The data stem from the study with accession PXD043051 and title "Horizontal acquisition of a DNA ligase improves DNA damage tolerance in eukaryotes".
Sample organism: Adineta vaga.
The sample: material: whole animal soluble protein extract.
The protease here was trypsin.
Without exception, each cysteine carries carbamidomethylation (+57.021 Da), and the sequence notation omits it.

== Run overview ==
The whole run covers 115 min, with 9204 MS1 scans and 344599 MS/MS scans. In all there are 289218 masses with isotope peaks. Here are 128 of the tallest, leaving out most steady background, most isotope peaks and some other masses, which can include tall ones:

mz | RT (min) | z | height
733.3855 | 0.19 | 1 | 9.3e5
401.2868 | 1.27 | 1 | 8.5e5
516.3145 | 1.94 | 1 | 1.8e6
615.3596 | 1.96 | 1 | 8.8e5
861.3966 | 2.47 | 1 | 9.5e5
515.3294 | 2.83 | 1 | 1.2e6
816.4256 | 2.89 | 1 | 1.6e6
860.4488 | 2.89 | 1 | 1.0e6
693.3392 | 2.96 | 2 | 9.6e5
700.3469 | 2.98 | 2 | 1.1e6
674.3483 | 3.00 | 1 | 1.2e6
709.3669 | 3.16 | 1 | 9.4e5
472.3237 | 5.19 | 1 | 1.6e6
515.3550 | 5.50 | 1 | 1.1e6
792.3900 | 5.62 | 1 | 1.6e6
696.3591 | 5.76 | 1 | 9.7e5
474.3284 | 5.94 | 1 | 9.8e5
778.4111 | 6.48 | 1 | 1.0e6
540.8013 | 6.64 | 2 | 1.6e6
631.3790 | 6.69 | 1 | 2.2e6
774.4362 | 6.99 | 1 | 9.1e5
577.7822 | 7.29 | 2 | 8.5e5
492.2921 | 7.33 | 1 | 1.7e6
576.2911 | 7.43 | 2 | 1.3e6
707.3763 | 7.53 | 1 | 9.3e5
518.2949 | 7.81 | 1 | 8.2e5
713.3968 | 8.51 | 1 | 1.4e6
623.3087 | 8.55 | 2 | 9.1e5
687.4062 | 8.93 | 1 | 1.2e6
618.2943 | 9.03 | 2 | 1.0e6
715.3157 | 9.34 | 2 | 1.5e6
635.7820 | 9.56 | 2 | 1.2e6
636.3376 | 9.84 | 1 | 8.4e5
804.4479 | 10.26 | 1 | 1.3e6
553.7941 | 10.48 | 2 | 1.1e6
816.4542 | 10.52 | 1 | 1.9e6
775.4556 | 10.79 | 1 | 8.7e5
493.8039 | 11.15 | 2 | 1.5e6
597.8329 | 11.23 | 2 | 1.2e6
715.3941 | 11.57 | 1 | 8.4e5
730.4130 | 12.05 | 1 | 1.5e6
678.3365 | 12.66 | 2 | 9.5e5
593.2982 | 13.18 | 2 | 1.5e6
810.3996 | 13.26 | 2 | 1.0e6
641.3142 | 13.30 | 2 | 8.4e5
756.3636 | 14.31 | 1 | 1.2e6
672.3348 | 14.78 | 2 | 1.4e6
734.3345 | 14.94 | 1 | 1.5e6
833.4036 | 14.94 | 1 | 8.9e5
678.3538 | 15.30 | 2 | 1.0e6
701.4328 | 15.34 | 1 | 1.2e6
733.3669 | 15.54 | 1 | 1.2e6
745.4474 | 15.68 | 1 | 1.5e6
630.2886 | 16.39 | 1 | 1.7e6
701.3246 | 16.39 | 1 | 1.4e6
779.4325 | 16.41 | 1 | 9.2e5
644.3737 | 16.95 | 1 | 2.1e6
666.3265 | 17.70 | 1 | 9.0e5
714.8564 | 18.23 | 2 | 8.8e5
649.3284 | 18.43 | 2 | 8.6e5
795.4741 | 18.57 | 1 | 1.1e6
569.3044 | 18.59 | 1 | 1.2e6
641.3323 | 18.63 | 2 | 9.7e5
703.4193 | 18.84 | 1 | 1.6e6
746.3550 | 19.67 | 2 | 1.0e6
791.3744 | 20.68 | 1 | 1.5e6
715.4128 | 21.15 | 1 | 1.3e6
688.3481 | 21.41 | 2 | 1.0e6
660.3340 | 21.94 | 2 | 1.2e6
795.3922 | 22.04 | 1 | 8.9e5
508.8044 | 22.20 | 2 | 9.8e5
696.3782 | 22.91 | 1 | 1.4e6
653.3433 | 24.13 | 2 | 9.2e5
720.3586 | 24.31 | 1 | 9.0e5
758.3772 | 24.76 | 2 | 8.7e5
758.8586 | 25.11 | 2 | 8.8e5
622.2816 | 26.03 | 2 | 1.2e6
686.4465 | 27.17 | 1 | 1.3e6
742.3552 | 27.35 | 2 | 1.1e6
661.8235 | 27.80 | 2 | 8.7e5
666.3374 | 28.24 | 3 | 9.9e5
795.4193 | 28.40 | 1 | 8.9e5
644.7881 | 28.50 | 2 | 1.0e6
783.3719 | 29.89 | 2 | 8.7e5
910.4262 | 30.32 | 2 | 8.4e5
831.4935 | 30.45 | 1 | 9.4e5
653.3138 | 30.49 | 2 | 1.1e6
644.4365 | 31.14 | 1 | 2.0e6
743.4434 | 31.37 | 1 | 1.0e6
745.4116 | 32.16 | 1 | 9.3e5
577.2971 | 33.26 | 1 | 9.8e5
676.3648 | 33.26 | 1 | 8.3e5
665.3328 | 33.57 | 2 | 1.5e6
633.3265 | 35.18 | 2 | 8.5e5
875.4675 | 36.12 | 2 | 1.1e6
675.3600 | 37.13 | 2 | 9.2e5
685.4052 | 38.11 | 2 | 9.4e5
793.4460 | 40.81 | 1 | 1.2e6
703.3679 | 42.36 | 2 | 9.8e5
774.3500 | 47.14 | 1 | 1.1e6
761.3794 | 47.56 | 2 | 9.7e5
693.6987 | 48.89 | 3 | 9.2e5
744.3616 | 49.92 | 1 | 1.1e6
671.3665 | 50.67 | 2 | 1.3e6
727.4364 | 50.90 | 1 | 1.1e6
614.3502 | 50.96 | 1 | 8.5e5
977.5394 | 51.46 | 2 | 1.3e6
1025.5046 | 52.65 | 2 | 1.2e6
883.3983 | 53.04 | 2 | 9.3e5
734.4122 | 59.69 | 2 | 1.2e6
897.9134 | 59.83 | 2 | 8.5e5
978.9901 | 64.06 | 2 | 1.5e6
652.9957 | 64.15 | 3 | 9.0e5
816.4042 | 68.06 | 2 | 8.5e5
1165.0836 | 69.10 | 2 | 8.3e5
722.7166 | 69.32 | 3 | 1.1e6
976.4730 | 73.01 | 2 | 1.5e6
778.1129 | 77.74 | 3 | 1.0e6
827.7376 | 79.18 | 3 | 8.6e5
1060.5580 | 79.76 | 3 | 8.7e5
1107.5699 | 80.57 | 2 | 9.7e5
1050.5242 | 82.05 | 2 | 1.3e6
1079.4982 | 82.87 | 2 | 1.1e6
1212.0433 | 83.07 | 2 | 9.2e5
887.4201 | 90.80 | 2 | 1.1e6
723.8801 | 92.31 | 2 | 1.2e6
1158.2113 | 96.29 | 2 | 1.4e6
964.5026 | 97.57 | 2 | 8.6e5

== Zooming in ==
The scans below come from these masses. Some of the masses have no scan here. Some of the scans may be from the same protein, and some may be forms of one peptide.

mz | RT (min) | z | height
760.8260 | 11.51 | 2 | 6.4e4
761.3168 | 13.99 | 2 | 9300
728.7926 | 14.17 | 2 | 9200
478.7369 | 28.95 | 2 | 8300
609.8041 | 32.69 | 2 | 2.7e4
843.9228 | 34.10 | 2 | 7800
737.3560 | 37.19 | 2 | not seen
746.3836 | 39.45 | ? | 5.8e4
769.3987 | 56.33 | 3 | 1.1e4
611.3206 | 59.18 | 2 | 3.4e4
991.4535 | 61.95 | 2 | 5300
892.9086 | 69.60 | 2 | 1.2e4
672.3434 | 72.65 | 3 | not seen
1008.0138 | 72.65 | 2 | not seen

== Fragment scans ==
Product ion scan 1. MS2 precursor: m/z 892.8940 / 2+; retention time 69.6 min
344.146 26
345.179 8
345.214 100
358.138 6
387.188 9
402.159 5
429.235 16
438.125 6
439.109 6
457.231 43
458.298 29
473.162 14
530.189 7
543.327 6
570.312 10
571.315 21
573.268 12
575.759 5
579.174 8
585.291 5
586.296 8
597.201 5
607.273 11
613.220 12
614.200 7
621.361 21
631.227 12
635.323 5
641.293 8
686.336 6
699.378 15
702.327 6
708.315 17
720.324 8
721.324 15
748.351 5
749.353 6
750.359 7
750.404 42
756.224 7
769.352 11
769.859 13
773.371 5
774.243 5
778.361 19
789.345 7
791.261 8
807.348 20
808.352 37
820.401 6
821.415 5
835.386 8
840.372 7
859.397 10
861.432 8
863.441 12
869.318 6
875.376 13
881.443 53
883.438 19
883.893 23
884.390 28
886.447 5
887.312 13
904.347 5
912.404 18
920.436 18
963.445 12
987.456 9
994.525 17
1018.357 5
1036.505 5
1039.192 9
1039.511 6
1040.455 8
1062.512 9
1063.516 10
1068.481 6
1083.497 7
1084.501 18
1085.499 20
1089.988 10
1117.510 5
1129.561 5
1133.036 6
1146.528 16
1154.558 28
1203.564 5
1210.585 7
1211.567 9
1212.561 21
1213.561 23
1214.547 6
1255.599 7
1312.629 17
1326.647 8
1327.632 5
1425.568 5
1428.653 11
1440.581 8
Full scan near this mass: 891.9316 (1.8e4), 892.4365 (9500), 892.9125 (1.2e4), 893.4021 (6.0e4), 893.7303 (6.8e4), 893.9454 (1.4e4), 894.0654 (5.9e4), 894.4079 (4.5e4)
Assignment: DNQDGTCIMEYLPTK
Reliability: 0.99
Not ruled out: nothing close
Ions assigned: {"y(3)": 345.214, "b(3)": 358.138, "internal QDGT": 402.159, "y(4)": 458.298, "b(4)": 473.162, "b(5)": 530.189, "b(6)-H2O": 613.220, "b(6)-NH3": 614.200, "y(5)": 621.361, "b(6)": 631.227, "y(6)": 750.404, "y(13)-H2O++": 769.352, "y(13)-H2O++ isotope": 769.859, "b(7)-NH3": 774.243, "y(13)++": 778.361, "b(7)": 791.261, "y(14)++": 835.386, "y(7)-H2O": 863.441, "y(7)": 881.443, "precursor-H2O++": 883.893, "precursor-NH3++": 884.390, "b(8)-NH3": 887.312, "b(8)": 904.347, "y(8)": 994.525, "b(9)-NH3": 1018.357, "y(9)": 1154.558, "y(10)": 1255.599, "y(11)": 1312.629, "b(12)": 1440.581}

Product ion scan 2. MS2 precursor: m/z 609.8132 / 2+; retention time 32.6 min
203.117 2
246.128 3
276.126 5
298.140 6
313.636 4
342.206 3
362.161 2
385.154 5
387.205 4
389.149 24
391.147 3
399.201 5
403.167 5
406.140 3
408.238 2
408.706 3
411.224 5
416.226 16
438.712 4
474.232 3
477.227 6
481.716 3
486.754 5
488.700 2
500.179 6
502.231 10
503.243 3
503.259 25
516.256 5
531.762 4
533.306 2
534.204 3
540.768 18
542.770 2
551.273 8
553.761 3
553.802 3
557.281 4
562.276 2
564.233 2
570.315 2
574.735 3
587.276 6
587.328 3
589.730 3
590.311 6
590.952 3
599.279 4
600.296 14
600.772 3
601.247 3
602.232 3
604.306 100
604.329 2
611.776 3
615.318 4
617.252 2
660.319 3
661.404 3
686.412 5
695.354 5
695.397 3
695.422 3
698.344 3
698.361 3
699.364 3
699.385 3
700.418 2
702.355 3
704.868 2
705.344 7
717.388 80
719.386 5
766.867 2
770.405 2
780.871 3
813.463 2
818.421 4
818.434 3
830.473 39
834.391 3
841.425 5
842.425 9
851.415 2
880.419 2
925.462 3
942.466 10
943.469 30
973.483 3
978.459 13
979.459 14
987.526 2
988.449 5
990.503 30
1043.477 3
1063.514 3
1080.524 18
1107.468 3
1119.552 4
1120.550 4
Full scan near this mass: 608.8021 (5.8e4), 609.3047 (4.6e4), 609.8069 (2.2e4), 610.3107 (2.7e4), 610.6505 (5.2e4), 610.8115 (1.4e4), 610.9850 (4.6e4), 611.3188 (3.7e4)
Assignment: VECLLTSPSGR
Reliability: 0.99
Not ruled out: nothing close
Ions assigned: {"internal ECL-H2O": 385.154, "internal CLL": 387.205, "b(3)": 389.149, "y(4)-NH3": 399.201, "internal ECL": 403.167, "y(4)": 416.226, "y(9)-H2O++": 486.754, "b(4)": 502.231, "y(5)": 503.259, "y(10)-H2O++": 551.273, "y(6)-NH3": 587.276, "y(6)": 604.306, "b(5)": 615.318, "b(6)-H2O": 698.361, "y(7)-H2O": 699.385, "y(7)": 717.388, "y(8)": 830.473, "y(9)-NH3": 973.483, "y(9)": 990.503, "y(10)": 1119.552, "y(10) isotope": 1120.550}

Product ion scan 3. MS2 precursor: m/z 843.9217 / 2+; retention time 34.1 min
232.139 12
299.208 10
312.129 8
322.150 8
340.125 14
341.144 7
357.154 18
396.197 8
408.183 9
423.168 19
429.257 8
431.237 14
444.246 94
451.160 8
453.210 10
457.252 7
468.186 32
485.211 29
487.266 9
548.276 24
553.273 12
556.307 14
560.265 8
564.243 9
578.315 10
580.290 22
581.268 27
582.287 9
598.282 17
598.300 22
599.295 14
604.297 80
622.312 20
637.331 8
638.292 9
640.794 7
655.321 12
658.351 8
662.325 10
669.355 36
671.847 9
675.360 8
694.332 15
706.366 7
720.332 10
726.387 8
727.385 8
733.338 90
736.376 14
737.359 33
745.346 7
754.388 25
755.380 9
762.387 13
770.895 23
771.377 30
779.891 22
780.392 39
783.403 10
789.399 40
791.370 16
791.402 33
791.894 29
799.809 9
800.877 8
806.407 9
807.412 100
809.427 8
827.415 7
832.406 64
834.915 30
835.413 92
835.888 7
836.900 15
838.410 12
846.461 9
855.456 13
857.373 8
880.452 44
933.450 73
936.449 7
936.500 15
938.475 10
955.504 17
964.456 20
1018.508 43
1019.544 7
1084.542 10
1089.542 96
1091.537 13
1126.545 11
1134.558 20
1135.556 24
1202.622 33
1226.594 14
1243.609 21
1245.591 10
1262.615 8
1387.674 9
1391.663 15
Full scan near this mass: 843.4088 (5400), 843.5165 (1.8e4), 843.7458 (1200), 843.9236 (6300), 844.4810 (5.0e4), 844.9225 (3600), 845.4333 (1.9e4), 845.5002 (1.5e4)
Assignment: GAGNGQLGVTVEGPSESK
Reliability: 0.99
Not ruled out: nothing close
Ions assigned: {"b(5)-NH3": 340.125, "b(5)": 357.154, "b(6)-NH3": 468.186, "b(6)": 485.211, "b(7)-H2O": 580.290, "b(7)-NH3": 581.268, "b(7)": 598.300, "y(6)": 604.297, "b(8)-NH3": 638.292, "b(8)": 655.321, "a(9)": 726.387, "y(7)": 733.338, "b(9)-H2O": 736.376, "b(9)-NH3": 737.359, "b(9)": 754.388, "y(16)-H2O++": 770.895, "y(16)-NH3++": 771.377, "y(16)++": 779.891, "y(16)++ isotope": 780.392, "y(17)-H2O++": 806.407, "y(8)": 832.406, "precursor-H2O++": 834.915, "precursor-NH3++": 835.413, "b(10)-NH3": 838.410, "y(9)": 933.450, "b(11)-H2O": 936.500, "y(11)": 1089.542, "y(12)": 1202.622}

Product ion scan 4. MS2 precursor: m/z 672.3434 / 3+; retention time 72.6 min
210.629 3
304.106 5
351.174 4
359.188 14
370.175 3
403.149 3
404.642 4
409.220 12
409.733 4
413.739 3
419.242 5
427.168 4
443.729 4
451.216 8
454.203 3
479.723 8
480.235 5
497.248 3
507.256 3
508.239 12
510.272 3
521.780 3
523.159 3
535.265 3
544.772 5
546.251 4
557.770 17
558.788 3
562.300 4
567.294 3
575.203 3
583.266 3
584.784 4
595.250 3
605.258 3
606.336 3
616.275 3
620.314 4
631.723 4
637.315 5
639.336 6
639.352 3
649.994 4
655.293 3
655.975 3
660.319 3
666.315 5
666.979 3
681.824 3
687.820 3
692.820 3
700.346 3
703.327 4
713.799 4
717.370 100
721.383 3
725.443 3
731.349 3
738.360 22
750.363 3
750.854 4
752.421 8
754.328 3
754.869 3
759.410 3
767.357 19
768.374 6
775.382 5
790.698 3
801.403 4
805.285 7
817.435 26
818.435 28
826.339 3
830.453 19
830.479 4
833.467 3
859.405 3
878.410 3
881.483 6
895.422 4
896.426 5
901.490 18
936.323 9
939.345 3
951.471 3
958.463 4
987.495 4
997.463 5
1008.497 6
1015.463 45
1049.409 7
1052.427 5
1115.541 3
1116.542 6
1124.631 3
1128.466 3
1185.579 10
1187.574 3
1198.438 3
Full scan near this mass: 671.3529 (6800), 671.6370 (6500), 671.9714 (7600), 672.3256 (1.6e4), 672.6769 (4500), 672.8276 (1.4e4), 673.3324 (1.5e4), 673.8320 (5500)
Assignment: HCILVDYGGVAIPNSPFR
Reliability: 0.99
Not ruled out: nothing close
Ions assigned: {"y(6)++": 359.188, "y(3)": 419.242, "b(7)++": 451.216, "b(8)++": 479.723, "b(9)++": 508.239, "b(10)++": 557.770, "y(5)": 620.314, "y(12)++": 639.336, "y(6)-NH3": 700.346, "y(6)": 717.370, "b(6)": 738.360, "y(7)": 830.453, "y(8)": 901.490, "b(9)-H2O": 997.463, "b(9)": 1015.463, "b(11)": 1185.579}
Probably mixed in: YDHEEMMLFPNVGFQR, 3+, precursor 671.63. Ions: y(5) 606.336, b(6) 805.285, y(7) 817.435, b(7) 936.323, b(8) 1049.409

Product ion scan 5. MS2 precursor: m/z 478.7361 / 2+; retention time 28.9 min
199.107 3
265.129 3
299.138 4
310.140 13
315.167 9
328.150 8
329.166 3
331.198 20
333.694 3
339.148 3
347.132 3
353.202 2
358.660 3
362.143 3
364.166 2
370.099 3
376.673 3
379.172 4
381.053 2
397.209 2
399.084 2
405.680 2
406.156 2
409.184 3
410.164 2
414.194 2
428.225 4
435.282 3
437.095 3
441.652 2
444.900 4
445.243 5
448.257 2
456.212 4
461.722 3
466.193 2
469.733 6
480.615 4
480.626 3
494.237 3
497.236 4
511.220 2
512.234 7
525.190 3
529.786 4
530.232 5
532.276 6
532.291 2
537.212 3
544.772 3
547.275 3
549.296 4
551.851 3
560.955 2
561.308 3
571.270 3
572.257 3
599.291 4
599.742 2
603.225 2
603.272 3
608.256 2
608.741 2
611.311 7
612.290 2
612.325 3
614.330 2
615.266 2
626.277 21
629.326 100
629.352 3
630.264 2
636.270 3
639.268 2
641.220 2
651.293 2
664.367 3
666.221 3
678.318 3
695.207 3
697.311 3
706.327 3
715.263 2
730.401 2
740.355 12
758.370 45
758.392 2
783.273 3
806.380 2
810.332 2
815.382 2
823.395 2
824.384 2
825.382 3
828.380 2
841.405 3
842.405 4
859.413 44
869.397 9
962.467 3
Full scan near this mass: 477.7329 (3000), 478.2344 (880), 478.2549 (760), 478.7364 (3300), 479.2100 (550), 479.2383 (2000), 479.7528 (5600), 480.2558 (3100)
Assignment: PTEPSNPSK
Reliability: 0.99
Not ruled out: nothing close
Ions assigned: {"b(2)": 199.107, "internal PSN": 299.138, "b(3)-H2O": 310.140, "y(6)++": 315.167, "b(3)": 328.150, "y(3)": 331.198, "y(4)": 445.243, "precursor-H2O++": 469.733, "b(5)": 512.234, "y(5)": 532.276, "y(6)-H2O": 611.311, "y(6)-NH3": 612.290, "b(6)": 626.277, "y(6)": 629.326, "y(7)-H2O": 740.355, "y(7)": 758.370, "y(8)-H2O": 841.405, "y(8)": 859.413}

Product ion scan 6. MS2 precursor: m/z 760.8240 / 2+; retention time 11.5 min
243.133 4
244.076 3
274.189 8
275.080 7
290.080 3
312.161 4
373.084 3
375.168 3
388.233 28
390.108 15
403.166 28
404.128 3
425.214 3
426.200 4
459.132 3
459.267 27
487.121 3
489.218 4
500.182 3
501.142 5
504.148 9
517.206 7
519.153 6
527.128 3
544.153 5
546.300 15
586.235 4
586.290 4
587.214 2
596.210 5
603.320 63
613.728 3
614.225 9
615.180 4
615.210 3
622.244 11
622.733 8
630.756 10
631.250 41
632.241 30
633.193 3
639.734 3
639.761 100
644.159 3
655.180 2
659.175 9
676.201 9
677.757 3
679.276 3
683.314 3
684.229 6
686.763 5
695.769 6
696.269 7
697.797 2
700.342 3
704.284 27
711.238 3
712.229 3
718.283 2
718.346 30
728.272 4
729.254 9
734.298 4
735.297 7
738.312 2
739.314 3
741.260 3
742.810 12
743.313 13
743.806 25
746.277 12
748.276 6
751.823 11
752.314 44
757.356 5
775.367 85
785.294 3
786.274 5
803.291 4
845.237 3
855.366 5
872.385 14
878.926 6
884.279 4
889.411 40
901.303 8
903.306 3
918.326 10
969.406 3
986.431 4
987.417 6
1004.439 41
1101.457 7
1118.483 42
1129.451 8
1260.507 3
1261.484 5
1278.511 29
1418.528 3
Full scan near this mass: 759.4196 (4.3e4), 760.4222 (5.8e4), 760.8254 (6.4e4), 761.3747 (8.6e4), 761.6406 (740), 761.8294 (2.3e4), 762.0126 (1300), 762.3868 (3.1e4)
Assignment: IECNDNGDGSANVR
Reliability: 0.99
Not ruled out: nothing close
Ions assigned: {"b(2)": 243.133, "y(2)": 274.189, "internal CN": 275.080, "internal EC": 290.080, "a(3)": 375.168, "y(3)": 388.233, "internal CND": 390.108, "b(3)": 403.166, "y(4)": 459.267, "b(4)-NH3": 500.182, "internal CNDN": 504.148, "b(4)": 517.206, "internal ECND": 519.153, "y(5)": 546.300, "y(6)-NH3": 586.290, "y(6)": 603.320, "b(5)-H2O": 614.225, "b(5)-NH3": 615.210, "y(12)-H2O++": 630.756, "y(12)-NH3++": 631.250, "b(5)": 632.241, "y(12)++": 639.761, "y(13)-NH3++": 695.769, "y(13)-NH3++ isotope": 696.269, "y(7)-H2O": 700.342, "y(13)++": 704.284, "a(6)": 718.283, "y(7)": 718.346, "b(6)-H2O": 728.272, "b(6)-NH3": 729.254, "b(6)": 746.277, "precursor-H2O++": 751.823, "precursor-NH3++": 752.314, "y(8)-H2O": 757.356, "y(8)": 775.367, "b(7)-H2O": 785.294, "b(7)-NH3": 786.274, "b(7)": 803.291, "y(9)-NH3": 872.385, "y(9)": 889.411, "b(8)-NH3": 901.303, "b(8)": 918.326, "y(10)-H2O": 986.431, "y(10)-NH3": 987.417, "y(10)": 1004.439, "y(11)-NH3": 1101.457, "y(11)": 1118.483, "y(12)-H2O": 1260.507, "y(12)-NH3": 1261.484, "y(12)": 1278.511}

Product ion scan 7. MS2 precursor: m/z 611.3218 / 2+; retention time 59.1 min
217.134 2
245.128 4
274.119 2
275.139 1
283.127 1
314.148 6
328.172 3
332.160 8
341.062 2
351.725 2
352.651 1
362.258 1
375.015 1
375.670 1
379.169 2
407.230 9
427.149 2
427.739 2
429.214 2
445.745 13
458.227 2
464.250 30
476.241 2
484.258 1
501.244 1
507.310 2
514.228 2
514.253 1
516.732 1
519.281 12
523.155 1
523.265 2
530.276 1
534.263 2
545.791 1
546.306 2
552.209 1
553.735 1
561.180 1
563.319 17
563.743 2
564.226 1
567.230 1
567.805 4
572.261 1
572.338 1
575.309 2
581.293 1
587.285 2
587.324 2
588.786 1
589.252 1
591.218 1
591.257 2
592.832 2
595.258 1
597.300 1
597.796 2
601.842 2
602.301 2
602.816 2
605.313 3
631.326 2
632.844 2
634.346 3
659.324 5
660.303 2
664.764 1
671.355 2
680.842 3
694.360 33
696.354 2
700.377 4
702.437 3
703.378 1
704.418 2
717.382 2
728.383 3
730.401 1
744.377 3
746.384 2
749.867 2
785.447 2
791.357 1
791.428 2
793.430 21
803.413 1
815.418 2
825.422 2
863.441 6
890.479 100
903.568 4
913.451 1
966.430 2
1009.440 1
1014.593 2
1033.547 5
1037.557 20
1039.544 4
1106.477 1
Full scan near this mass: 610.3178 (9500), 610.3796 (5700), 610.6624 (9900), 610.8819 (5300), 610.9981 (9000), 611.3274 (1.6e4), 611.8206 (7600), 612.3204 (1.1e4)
Assignment: SPFPVMVGPYK
Reliability: 0.99
Not ruled out: nothing close
Ions assigned: {"internal PF-CO": 217.134, "internal PF": 245.128, "b(3)-H2O": 314.148, "internal PVM": 328.172, "b(3)": 332.160, "y(3)": 407.230, "b(4)": 429.214, "y(8)++": 445.745, "y(4)": 464.250, "internal PVMVG": 484.258, "y(9)++": 519.281, "y(5)": 563.319, "y(10)++": 567.805, "precursor-NH3++": 602.816, "a(6)": 631.326, "b(6)": 659.324, "internal PFPVMV": 671.355, "y(6)": 694.360, "y(7)": 793.430, "b(8)": 815.418, "y(8)": 890.479, "y(9)": 1037.557}

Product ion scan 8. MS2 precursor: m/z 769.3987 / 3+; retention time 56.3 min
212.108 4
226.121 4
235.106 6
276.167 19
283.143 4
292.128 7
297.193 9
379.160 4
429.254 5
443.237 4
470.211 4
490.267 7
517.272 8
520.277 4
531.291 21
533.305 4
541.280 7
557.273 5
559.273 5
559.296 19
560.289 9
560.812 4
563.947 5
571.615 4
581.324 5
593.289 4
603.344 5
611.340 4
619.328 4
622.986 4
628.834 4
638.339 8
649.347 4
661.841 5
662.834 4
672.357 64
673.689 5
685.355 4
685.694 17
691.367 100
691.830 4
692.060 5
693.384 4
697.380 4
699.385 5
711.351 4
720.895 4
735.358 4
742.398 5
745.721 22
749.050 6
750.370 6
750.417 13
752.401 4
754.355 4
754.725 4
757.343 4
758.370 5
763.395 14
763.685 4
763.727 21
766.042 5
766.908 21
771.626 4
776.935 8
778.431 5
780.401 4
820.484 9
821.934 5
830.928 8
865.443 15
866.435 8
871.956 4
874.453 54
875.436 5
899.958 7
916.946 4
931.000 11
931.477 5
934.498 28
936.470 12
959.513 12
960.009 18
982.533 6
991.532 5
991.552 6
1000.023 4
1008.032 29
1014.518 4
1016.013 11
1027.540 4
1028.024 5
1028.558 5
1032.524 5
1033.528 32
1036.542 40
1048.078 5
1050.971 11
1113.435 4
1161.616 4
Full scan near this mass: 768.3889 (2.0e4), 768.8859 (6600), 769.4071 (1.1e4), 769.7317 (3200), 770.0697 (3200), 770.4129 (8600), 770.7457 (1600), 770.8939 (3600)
Assignment: AYGPGLSQGTVNKPADFIVDTR
Reliability: 0.99
Not ruled out: nothing close
Ions assigned: {"b(2)": 235.106, "y(2)": 276.167, "b(3)": 292.128, "internal KPA": 297.193, "y(4)": 490.267, "y(9)++": 517.272, "a(6)": 531.291, "b(6)-H2O": 541.280, "b(6)": 559.296, "y(10)++": 581.324, "y(5)": 603.344, "y(11)++": 638.339, "y(19)+++": 672.357, "y(20)+++": 691.367, "y(21)+++": 745.721, "y(6)": 750.417, "b(8)-NH3": 757.343, "precursor-H2O+++": 763.395, "precursor-NH3+++": 763.727, "y(14)++": 766.908, "y(15)-H2O++": 821.934, "y(15)++": 830.928, "y(7)": 865.443, "y(16)++": 874.453, "b(18)-H2O++": 899.958, "y(17)++": 931.000, "y(8)": 936.470, "y(18)++": 959.513, "y(18)++ isotope": 960.009, "y(19)++": 1008.032, "b(20)++": 1016.013, "y(20)-H2O++": 1027.540, "y(20)-NH3++": 1028.024, "y(9)": 1033.528, "y(20)++": 1036.542, "y(10)": 1161.616}

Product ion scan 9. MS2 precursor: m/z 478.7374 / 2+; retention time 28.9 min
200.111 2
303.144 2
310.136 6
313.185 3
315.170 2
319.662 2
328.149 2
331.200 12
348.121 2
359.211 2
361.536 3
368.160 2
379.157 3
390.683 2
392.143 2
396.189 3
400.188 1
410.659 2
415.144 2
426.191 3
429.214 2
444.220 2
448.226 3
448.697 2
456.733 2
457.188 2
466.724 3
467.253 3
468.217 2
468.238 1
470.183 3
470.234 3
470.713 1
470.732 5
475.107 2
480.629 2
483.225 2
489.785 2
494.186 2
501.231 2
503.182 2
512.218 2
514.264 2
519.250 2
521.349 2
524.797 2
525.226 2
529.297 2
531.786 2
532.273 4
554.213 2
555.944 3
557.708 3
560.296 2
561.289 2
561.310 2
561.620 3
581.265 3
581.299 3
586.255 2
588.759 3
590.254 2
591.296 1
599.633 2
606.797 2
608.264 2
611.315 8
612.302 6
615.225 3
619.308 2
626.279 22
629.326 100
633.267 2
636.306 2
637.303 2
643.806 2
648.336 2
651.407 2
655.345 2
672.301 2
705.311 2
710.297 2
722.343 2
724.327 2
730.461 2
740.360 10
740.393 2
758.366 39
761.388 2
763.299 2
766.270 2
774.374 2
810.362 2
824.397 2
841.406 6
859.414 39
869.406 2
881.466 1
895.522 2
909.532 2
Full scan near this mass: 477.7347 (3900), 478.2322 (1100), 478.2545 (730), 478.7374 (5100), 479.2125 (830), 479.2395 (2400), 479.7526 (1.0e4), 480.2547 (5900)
Same precursor as scan 5 and at about the same time. Shared peaks include scan 5's b(3), b(6), y(3), y(5), y(6), y(6)++, y(7) and y(8).
Assignment: PTEPSNPSK
Reliability: 0.99
Not ruled out: nothing close
Ions assigned: {"b(3)-H2O": 310.136, "y(3)-H2O": 313.185, "y(6)++": 315.170, "b(3)": 328.149, "y(3)": 331.200, "internal PSNP": 396.189, "y(5)-H2O": 514.264, "y(5)": 532.273, "b(6)-H2O": 608.264, "y(6)-H2O": 611.315, "y(6)-NH3": 612.302, "b(6)": 626.279, "y(6)": 629.326, "b(7)-H2O": 705.311, "y(7)-H2O": 740.360, "y(7)": 758.366, "b(8)": 810.362, "y(8)-H2O": 841.406, "y(8)": 859.414}

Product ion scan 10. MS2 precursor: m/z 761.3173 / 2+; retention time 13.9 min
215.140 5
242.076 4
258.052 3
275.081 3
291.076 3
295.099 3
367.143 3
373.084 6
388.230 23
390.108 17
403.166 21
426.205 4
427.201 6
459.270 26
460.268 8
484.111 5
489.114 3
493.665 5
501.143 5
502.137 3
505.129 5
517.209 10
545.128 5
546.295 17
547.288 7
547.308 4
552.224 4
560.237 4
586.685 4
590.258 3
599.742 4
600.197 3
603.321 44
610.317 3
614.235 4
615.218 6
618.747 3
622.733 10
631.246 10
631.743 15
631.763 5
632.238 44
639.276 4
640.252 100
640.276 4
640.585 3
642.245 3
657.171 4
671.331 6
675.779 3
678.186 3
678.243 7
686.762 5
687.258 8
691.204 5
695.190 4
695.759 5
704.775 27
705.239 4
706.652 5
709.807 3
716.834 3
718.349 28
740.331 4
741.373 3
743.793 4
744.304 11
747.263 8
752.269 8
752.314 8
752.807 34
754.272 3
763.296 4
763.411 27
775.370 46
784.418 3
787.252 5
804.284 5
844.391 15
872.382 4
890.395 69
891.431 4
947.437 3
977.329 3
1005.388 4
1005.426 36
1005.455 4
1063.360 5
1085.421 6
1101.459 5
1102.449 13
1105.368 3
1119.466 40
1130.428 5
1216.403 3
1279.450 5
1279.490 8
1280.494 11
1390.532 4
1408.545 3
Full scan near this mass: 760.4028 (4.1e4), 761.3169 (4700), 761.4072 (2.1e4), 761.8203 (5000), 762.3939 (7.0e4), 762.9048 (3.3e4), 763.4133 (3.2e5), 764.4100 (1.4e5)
Relative to scan 6, this peptide measures about 0.99 Da heavier. Shared peaks include that scan's b(4), b(5), y(3), y(4), y(5), y(6), y(7) and y(8). Shifted by that mass: scan 6's b(6) to 747.263, b(7) to 804.284, y(9) to 890.395, y(10) to 1005.426, y(11) to 1119.466.
Assignment: IECNDN[Deamidated]GDGSANVR
Reliability: 0.99
Not ruled out: nothing close
Ions assigned: {"a(2)": 215.140, "internal CN": 275.081, "y(3)": 388.230, "internal CND": 390.108, "b(3)": 403.166, "y(4)": 459.270, "b(4)": 517.209, "y(5)": 546.295, "y(11)++": 560.237, "y(6)": 603.321, "y(12)-H2O++": 631.246, "y(12)-NH3++": 631.743, "b(5)": 632.238, "y(12)++": 640.252, "y(13)-H2O++": 695.759, "y(13)++": 704.775, "y(7)": 718.349, "b(6)": 747.263, "precursor-H2O++": 752.314, "precursor-NH3++": 752.807, "y(8)": 775.370, "b(7)-NH3": 787.252, "b(7)": 804.284, "y(9)-H2O": 872.382, "y(9)": 890.395, "y(10)": 1005.426, "b(10)": 1063.360, "y(11)-H2O": 1101.459, "y(11)-NH3": 1102.449, "y(11)": 1119.466, "y(12)": 1279.490, "y(12) isotope": 1280.494, "y(13)-H2O": 1390.532, "y(13)": 1408.545}

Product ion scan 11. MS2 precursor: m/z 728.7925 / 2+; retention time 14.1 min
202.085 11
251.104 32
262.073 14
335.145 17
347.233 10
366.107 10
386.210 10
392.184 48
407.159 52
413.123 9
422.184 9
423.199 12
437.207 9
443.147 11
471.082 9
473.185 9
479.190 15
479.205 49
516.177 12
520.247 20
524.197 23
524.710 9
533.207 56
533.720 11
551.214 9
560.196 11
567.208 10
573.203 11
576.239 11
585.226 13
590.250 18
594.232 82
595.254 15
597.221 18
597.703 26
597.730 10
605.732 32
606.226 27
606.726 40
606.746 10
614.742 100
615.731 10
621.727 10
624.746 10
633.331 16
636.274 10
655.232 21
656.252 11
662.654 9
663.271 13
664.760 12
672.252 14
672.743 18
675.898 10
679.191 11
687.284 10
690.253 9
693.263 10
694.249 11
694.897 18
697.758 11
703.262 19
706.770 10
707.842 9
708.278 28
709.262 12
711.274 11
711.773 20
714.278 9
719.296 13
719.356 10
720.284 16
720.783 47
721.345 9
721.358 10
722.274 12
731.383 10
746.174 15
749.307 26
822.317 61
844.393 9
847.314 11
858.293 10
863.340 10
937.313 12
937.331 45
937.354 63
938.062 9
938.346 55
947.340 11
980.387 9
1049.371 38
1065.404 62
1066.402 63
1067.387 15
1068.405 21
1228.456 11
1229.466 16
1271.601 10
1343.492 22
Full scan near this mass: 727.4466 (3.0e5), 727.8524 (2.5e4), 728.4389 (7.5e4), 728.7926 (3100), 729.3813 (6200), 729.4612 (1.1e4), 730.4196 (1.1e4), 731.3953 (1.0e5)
Assignment: IDYQDNNDGSCR
Reliability: 0.99
Not ruled out: nothing close
Ions assigned: {"y(2)": 335.145, "b(3)": 392.184, "internal DYQ": 407.159, "y(3)": 422.184, "y(4)": 479.205, "b(4)": 520.247, "y(9)-H2O++": 524.197, "y(9)++": 533.207, "y(5)": 594.232, "y(10)-H2O++": 605.732, "y(10)-NH3++": 606.226, "y(10)-NH3++ isotope": 606.726, "y(10)++": 614.742, "y(11)++": 672.252, "y(6)-H2O": 690.253, "y(6)": 708.278, "precursor-NH3++": 720.284, "b(6)": 749.307, "y(7)": 822.317, "b(7)": 863.340, "y(8)": 937.354, "y(9)": 1065.404, "y(9) isotope": 1066.402, "y(10)": 1228.456, "y(10) isotope": 1229.466, "y(11)": 1343.492}

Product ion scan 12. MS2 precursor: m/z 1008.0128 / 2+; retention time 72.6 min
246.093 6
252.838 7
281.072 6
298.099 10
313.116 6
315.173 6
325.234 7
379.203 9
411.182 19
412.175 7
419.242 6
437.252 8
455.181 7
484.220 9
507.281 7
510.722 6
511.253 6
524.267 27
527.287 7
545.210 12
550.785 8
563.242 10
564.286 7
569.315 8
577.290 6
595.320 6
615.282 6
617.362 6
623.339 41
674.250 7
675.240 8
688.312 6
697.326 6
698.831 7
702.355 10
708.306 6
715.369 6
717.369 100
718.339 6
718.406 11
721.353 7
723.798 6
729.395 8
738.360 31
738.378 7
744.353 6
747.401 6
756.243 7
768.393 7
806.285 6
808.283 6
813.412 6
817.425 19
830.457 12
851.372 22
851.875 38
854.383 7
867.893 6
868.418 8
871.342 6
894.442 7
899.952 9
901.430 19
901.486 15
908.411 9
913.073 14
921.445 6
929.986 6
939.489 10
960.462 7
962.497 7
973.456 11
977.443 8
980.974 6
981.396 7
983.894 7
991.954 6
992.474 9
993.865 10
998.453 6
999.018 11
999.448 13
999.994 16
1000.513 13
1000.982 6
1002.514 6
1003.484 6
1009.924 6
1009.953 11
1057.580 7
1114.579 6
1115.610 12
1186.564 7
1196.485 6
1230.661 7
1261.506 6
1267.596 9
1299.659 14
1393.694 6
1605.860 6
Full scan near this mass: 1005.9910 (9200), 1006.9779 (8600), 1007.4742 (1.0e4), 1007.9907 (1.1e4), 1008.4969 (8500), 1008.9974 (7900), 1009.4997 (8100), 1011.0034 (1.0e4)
Same neutral mass as scan 4, at another charge and at about the same time. The peaks in common include that scan's b(6), y(3), y(6), y(7) and y(8).
Assignment: HCILVDYGGVAIPNSPFR
Reliability: 0.99
Not ruled out: nothing close
Ions assigned: {"b(2)": 298.099, "b(3)": 411.182, "y(3)": 419.242, "b(4)": 524.267, "b(5)": 623.339, "y(6)": 717.369, "b(6)": 738.360, "y(7)": 830.457, "b(7)": 901.430, "y(8)": 901.486, "y(17)++": 939.489, "precursor-H2O++": 999.018, "y(10)": 1057.580}

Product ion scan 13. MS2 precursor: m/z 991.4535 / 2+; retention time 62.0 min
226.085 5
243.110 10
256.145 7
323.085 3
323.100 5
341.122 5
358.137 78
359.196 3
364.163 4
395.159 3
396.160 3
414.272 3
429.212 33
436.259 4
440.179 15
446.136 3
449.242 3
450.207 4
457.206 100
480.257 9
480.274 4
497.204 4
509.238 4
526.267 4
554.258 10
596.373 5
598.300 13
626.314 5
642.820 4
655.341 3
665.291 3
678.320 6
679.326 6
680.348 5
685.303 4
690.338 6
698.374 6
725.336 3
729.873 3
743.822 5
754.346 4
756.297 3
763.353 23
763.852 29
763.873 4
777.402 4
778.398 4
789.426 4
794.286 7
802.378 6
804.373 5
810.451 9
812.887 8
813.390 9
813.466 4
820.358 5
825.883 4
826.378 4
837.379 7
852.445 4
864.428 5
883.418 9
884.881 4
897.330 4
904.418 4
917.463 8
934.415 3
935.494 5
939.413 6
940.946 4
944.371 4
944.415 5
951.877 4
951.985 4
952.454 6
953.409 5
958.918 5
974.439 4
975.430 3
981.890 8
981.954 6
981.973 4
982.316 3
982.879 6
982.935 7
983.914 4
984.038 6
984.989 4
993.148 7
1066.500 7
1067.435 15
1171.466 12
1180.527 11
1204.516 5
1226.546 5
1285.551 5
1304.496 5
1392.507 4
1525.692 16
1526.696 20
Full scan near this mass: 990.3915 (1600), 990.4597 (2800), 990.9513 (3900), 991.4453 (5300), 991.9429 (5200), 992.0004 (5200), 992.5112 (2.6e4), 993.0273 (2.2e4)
Assignment: NQDVPFTIDDNQDGTFR
Reliability: 0.99
Not ruled out: nothing close
Ions assigned: {"b(2)-NH3": 226.085, "b(2)": 243.110, "b(3)": 358.137, "a(4)": 429.212, "b(4)-NH3": 440.179, "b(4)": 457.206, "y(4)": 480.257, "a(5)": 526.267, "b(5)": 554.258, "y(13)-H2O++": 754.346, "y(13)++": 763.353, "y(13)++ isotope": 763.852, "b(7)": 802.378, "y(14)-NH3++": 804.373, "y(14)++": 812.887, "y(14)++ isotope": 813.390, "y(7)-NH3": 820.358, "y(7)": 837.379, "y(16)++": 934.415, "precursor-NH3++": 982.935, "y(9)": 1067.435, "y(10)": 1180.527, "y(13)": 1525.692, "y(13) isotope": 1526.696}

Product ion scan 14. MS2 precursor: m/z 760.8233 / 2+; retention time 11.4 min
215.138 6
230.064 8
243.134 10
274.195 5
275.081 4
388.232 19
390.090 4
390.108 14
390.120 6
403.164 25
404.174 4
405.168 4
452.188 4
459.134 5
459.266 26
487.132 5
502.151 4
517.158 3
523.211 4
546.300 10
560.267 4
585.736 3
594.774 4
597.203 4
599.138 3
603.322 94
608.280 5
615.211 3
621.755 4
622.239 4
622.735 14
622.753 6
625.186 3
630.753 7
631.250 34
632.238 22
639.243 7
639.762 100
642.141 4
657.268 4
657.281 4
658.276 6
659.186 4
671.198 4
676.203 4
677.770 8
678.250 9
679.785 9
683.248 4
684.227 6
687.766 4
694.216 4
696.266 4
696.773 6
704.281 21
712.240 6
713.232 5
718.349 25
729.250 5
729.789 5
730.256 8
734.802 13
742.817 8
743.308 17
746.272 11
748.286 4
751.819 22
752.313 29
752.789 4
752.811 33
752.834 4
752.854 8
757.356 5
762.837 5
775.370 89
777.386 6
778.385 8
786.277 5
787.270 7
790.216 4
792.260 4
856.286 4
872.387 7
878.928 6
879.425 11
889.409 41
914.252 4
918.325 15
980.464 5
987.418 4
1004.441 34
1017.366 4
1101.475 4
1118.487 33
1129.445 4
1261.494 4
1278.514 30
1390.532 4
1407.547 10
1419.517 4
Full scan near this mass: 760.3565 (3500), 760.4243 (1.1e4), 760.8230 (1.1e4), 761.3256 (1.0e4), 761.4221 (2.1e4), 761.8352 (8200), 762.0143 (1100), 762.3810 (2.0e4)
The same precursor as scan 6 and at about the same time. Recurring here: that scan's y(7), y(8), y(9), y(10), y(11), y(12), y(12)++ and y(13)++.
Assignment: IECNDNGDGSANVR
Reliability: 0.99
Not ruled out: nothing close
Ions assigned: {"a(2)": 215.138, "b(2)": 243.134, "internal CN": 275.081, "y(3)": 388.232, "internal CND": 390.108, "b(3)": 403.164, "y(4)": 459.266, "y(5)": 546.300, "y(6)": 603.322, "b(5)-NH3": 615.211, "y(12)-H2O++": 630.753, "y(12)-NH3++": 631.250, "b(5)": 632.238, "y(12)++": 639.762, "y(13)++": 704.281, "y(7)": 718.349, "b(6)-NH3": 729.250, "b(6)": 746.272, "precursor-H2O++": 751.819, "precursor-NH3++": 752.313, "precursor-NH3++ isotope": 752.811, "y(8)-H2O": 757.356, "y(8)": 775.370, "b(7)-NH3": 786.277, "y(9)-NH3": 872.387, "y(9)": 889.409, "b(8)": 918.325, "y(10)-NH3": 987.418, "y(10)": 1004.441, "y(11)": 1118.487, "y(12)-NH3": 1261.494, "y(12)": 1278.514, "y(13)-NH3": 1390.532, "y(13)": 1407.547}

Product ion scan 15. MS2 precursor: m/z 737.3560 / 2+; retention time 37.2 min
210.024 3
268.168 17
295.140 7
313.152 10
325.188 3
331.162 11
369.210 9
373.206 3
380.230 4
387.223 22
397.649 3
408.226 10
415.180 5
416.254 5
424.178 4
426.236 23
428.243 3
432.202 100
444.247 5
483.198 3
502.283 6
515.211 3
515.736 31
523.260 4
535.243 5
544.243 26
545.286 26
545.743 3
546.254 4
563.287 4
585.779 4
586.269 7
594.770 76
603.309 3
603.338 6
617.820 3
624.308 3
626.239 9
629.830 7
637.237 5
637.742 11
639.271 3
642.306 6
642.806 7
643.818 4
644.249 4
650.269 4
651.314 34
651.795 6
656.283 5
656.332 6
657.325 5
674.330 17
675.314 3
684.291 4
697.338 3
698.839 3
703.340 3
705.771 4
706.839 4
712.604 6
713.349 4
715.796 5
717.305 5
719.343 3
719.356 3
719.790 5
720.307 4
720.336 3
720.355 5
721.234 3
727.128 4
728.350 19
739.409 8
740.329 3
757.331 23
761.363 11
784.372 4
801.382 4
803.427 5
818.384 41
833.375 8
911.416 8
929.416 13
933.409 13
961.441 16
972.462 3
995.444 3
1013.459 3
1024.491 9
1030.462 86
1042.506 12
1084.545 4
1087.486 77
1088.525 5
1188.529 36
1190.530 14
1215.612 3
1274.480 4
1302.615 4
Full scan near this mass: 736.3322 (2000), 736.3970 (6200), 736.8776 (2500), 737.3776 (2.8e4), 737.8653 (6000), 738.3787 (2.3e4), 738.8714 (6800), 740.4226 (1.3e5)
Assignment: unknown

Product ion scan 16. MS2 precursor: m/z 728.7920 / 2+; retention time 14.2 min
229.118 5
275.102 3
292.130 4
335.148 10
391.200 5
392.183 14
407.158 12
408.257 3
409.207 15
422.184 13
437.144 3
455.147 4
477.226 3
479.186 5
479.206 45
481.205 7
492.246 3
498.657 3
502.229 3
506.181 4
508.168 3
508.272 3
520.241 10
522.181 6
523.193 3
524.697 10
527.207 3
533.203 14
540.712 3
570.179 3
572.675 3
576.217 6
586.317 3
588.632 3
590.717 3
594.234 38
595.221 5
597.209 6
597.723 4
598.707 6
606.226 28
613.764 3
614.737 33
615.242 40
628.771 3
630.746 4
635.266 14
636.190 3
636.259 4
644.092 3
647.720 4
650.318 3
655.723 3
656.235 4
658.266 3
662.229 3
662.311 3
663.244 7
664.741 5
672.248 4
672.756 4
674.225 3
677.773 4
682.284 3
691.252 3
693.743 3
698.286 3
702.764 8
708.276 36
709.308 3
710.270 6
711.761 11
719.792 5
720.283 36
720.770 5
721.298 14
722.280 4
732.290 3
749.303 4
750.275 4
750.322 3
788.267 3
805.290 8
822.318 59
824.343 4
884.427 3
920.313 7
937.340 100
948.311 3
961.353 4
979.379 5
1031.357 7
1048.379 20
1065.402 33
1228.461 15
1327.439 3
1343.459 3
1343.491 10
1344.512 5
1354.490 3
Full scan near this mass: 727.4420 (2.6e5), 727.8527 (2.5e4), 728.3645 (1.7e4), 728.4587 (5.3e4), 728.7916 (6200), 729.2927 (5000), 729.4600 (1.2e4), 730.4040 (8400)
The same precursor as scan 11 and at about the same time. The peaks in common include scan 11's y(7), y(8), y(9), y(9)++, y(10), y(10)++, y(11) and y(11)++.
Assignment: IDYQDNNDGSCR
Reliability: 0.99
Not ruled out: nothing close
Ions assigned: {"b(2)": 229.118, "internal YQ": 292.130, "y(2)": 335.148, "b(3)": 392.183, "internal DYQ": 407.158, "y(3)": 422.184, "y(4)": 479.206, "a(4)": 492.246, "b(4)-H2O": 502.229, "b(4)": 520.241, "internal DYQD": 522.181, "y(9)-NH3++": 524.697, "y(9)++": 533.203, "y(5)-H2O": 576.217, "y(5)": 594.234, "y(10)-NH3++": 606.226, "y(10)++": 614.737, "y(10)++ isotope": 615.242, "b(5)": 635.266, "y(11)-H2O++": 663.244, "y(11)++": 672.248, "y(6)-NH3": 691.252, "y(6)": 708.276, "precursor-H2O++": 719.792, "precursor-NH3++": 720.283, "b(6)-NH3": 732.290, "b(6)": 749.303, "y(7)-NH3": 805.290, "y(7)": 822.318, "y(8)-NH3": 920.313, "y(8)": 937.340, "b(8)-NH3": 961.353, "y(9)-NH3": 1048.379, "y(9)": 1065.402, "y(10)": 1228.461, "y(11)": 1343.491}

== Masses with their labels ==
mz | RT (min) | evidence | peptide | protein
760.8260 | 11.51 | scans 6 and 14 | IECNDNGDGSANVR | Calponin-homology (CH) domain-containing protein (A0A814ZGT8)
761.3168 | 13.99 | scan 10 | IECNDN[Deamidated]GDGSANVR | Calponin-homology (CH) domain-containing protein (A0A814ZGT8)
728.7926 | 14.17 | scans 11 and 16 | IDYQDNNDGSCR | Calponin-homology (CH) domain-containing protein (A0A814ZGT8)
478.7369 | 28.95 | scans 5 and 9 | PTEPSNPSK | Calponin-homology (CH) domain-containing protein (A0A814ZGT8)
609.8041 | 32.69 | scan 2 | VECLLTSPSGR | Calponin-homology (CH) domain-containing protein (A0A814ZGT8)
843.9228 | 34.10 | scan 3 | GAGNGQLGVTVEGPSESK | Calponin-homology (CH) domain-containing protein (A0A814ZGT8)
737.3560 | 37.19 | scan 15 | no label | -
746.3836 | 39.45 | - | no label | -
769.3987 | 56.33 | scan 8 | AYGPGLSQGTVNKPADFIVDTR | Calponin-homology (CH) domain-containing protein (A0A814ZGT8)
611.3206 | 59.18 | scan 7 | SPFPVMVGPYK | Calponin-homology (CH) domain-containing protein (A0A814ZGT8)
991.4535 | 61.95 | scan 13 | NQDVPFTIDDNQDGTFR | Calponin-homology (CH) domain-containing protein (A0A814ZGT8)
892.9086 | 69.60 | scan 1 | DNQDGTCIMEYLPTK | Calponin-homology (CH) domain-containing protein (A0A814ZGT8)
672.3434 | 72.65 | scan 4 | HCILVDYGGVAIPNSPFR | Calponin-homology (CH) domain-containing protein (A0A814ZGT8)
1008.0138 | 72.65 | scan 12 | HCILVDYGGVAIPNSPFR | Calponin-homology (CH) domain-containing protein (A0A814ZGT8)

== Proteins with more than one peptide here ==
- Scans 1, 2, 3, 4, 5, 6, 7, 8, 9, 10, 11, 12, 13, 14 and 16: 10 peptides of Calponin-homology (CH) domain-containing protein (VCS650_LOCUS28019, A0A814ZGT8, Adineta steineri). These scans cover residues 586-596, 644-657, 765-782, 785-793, 834-850, 986-1037, 1112-1122 and 1223-1237 of its 2613 residues.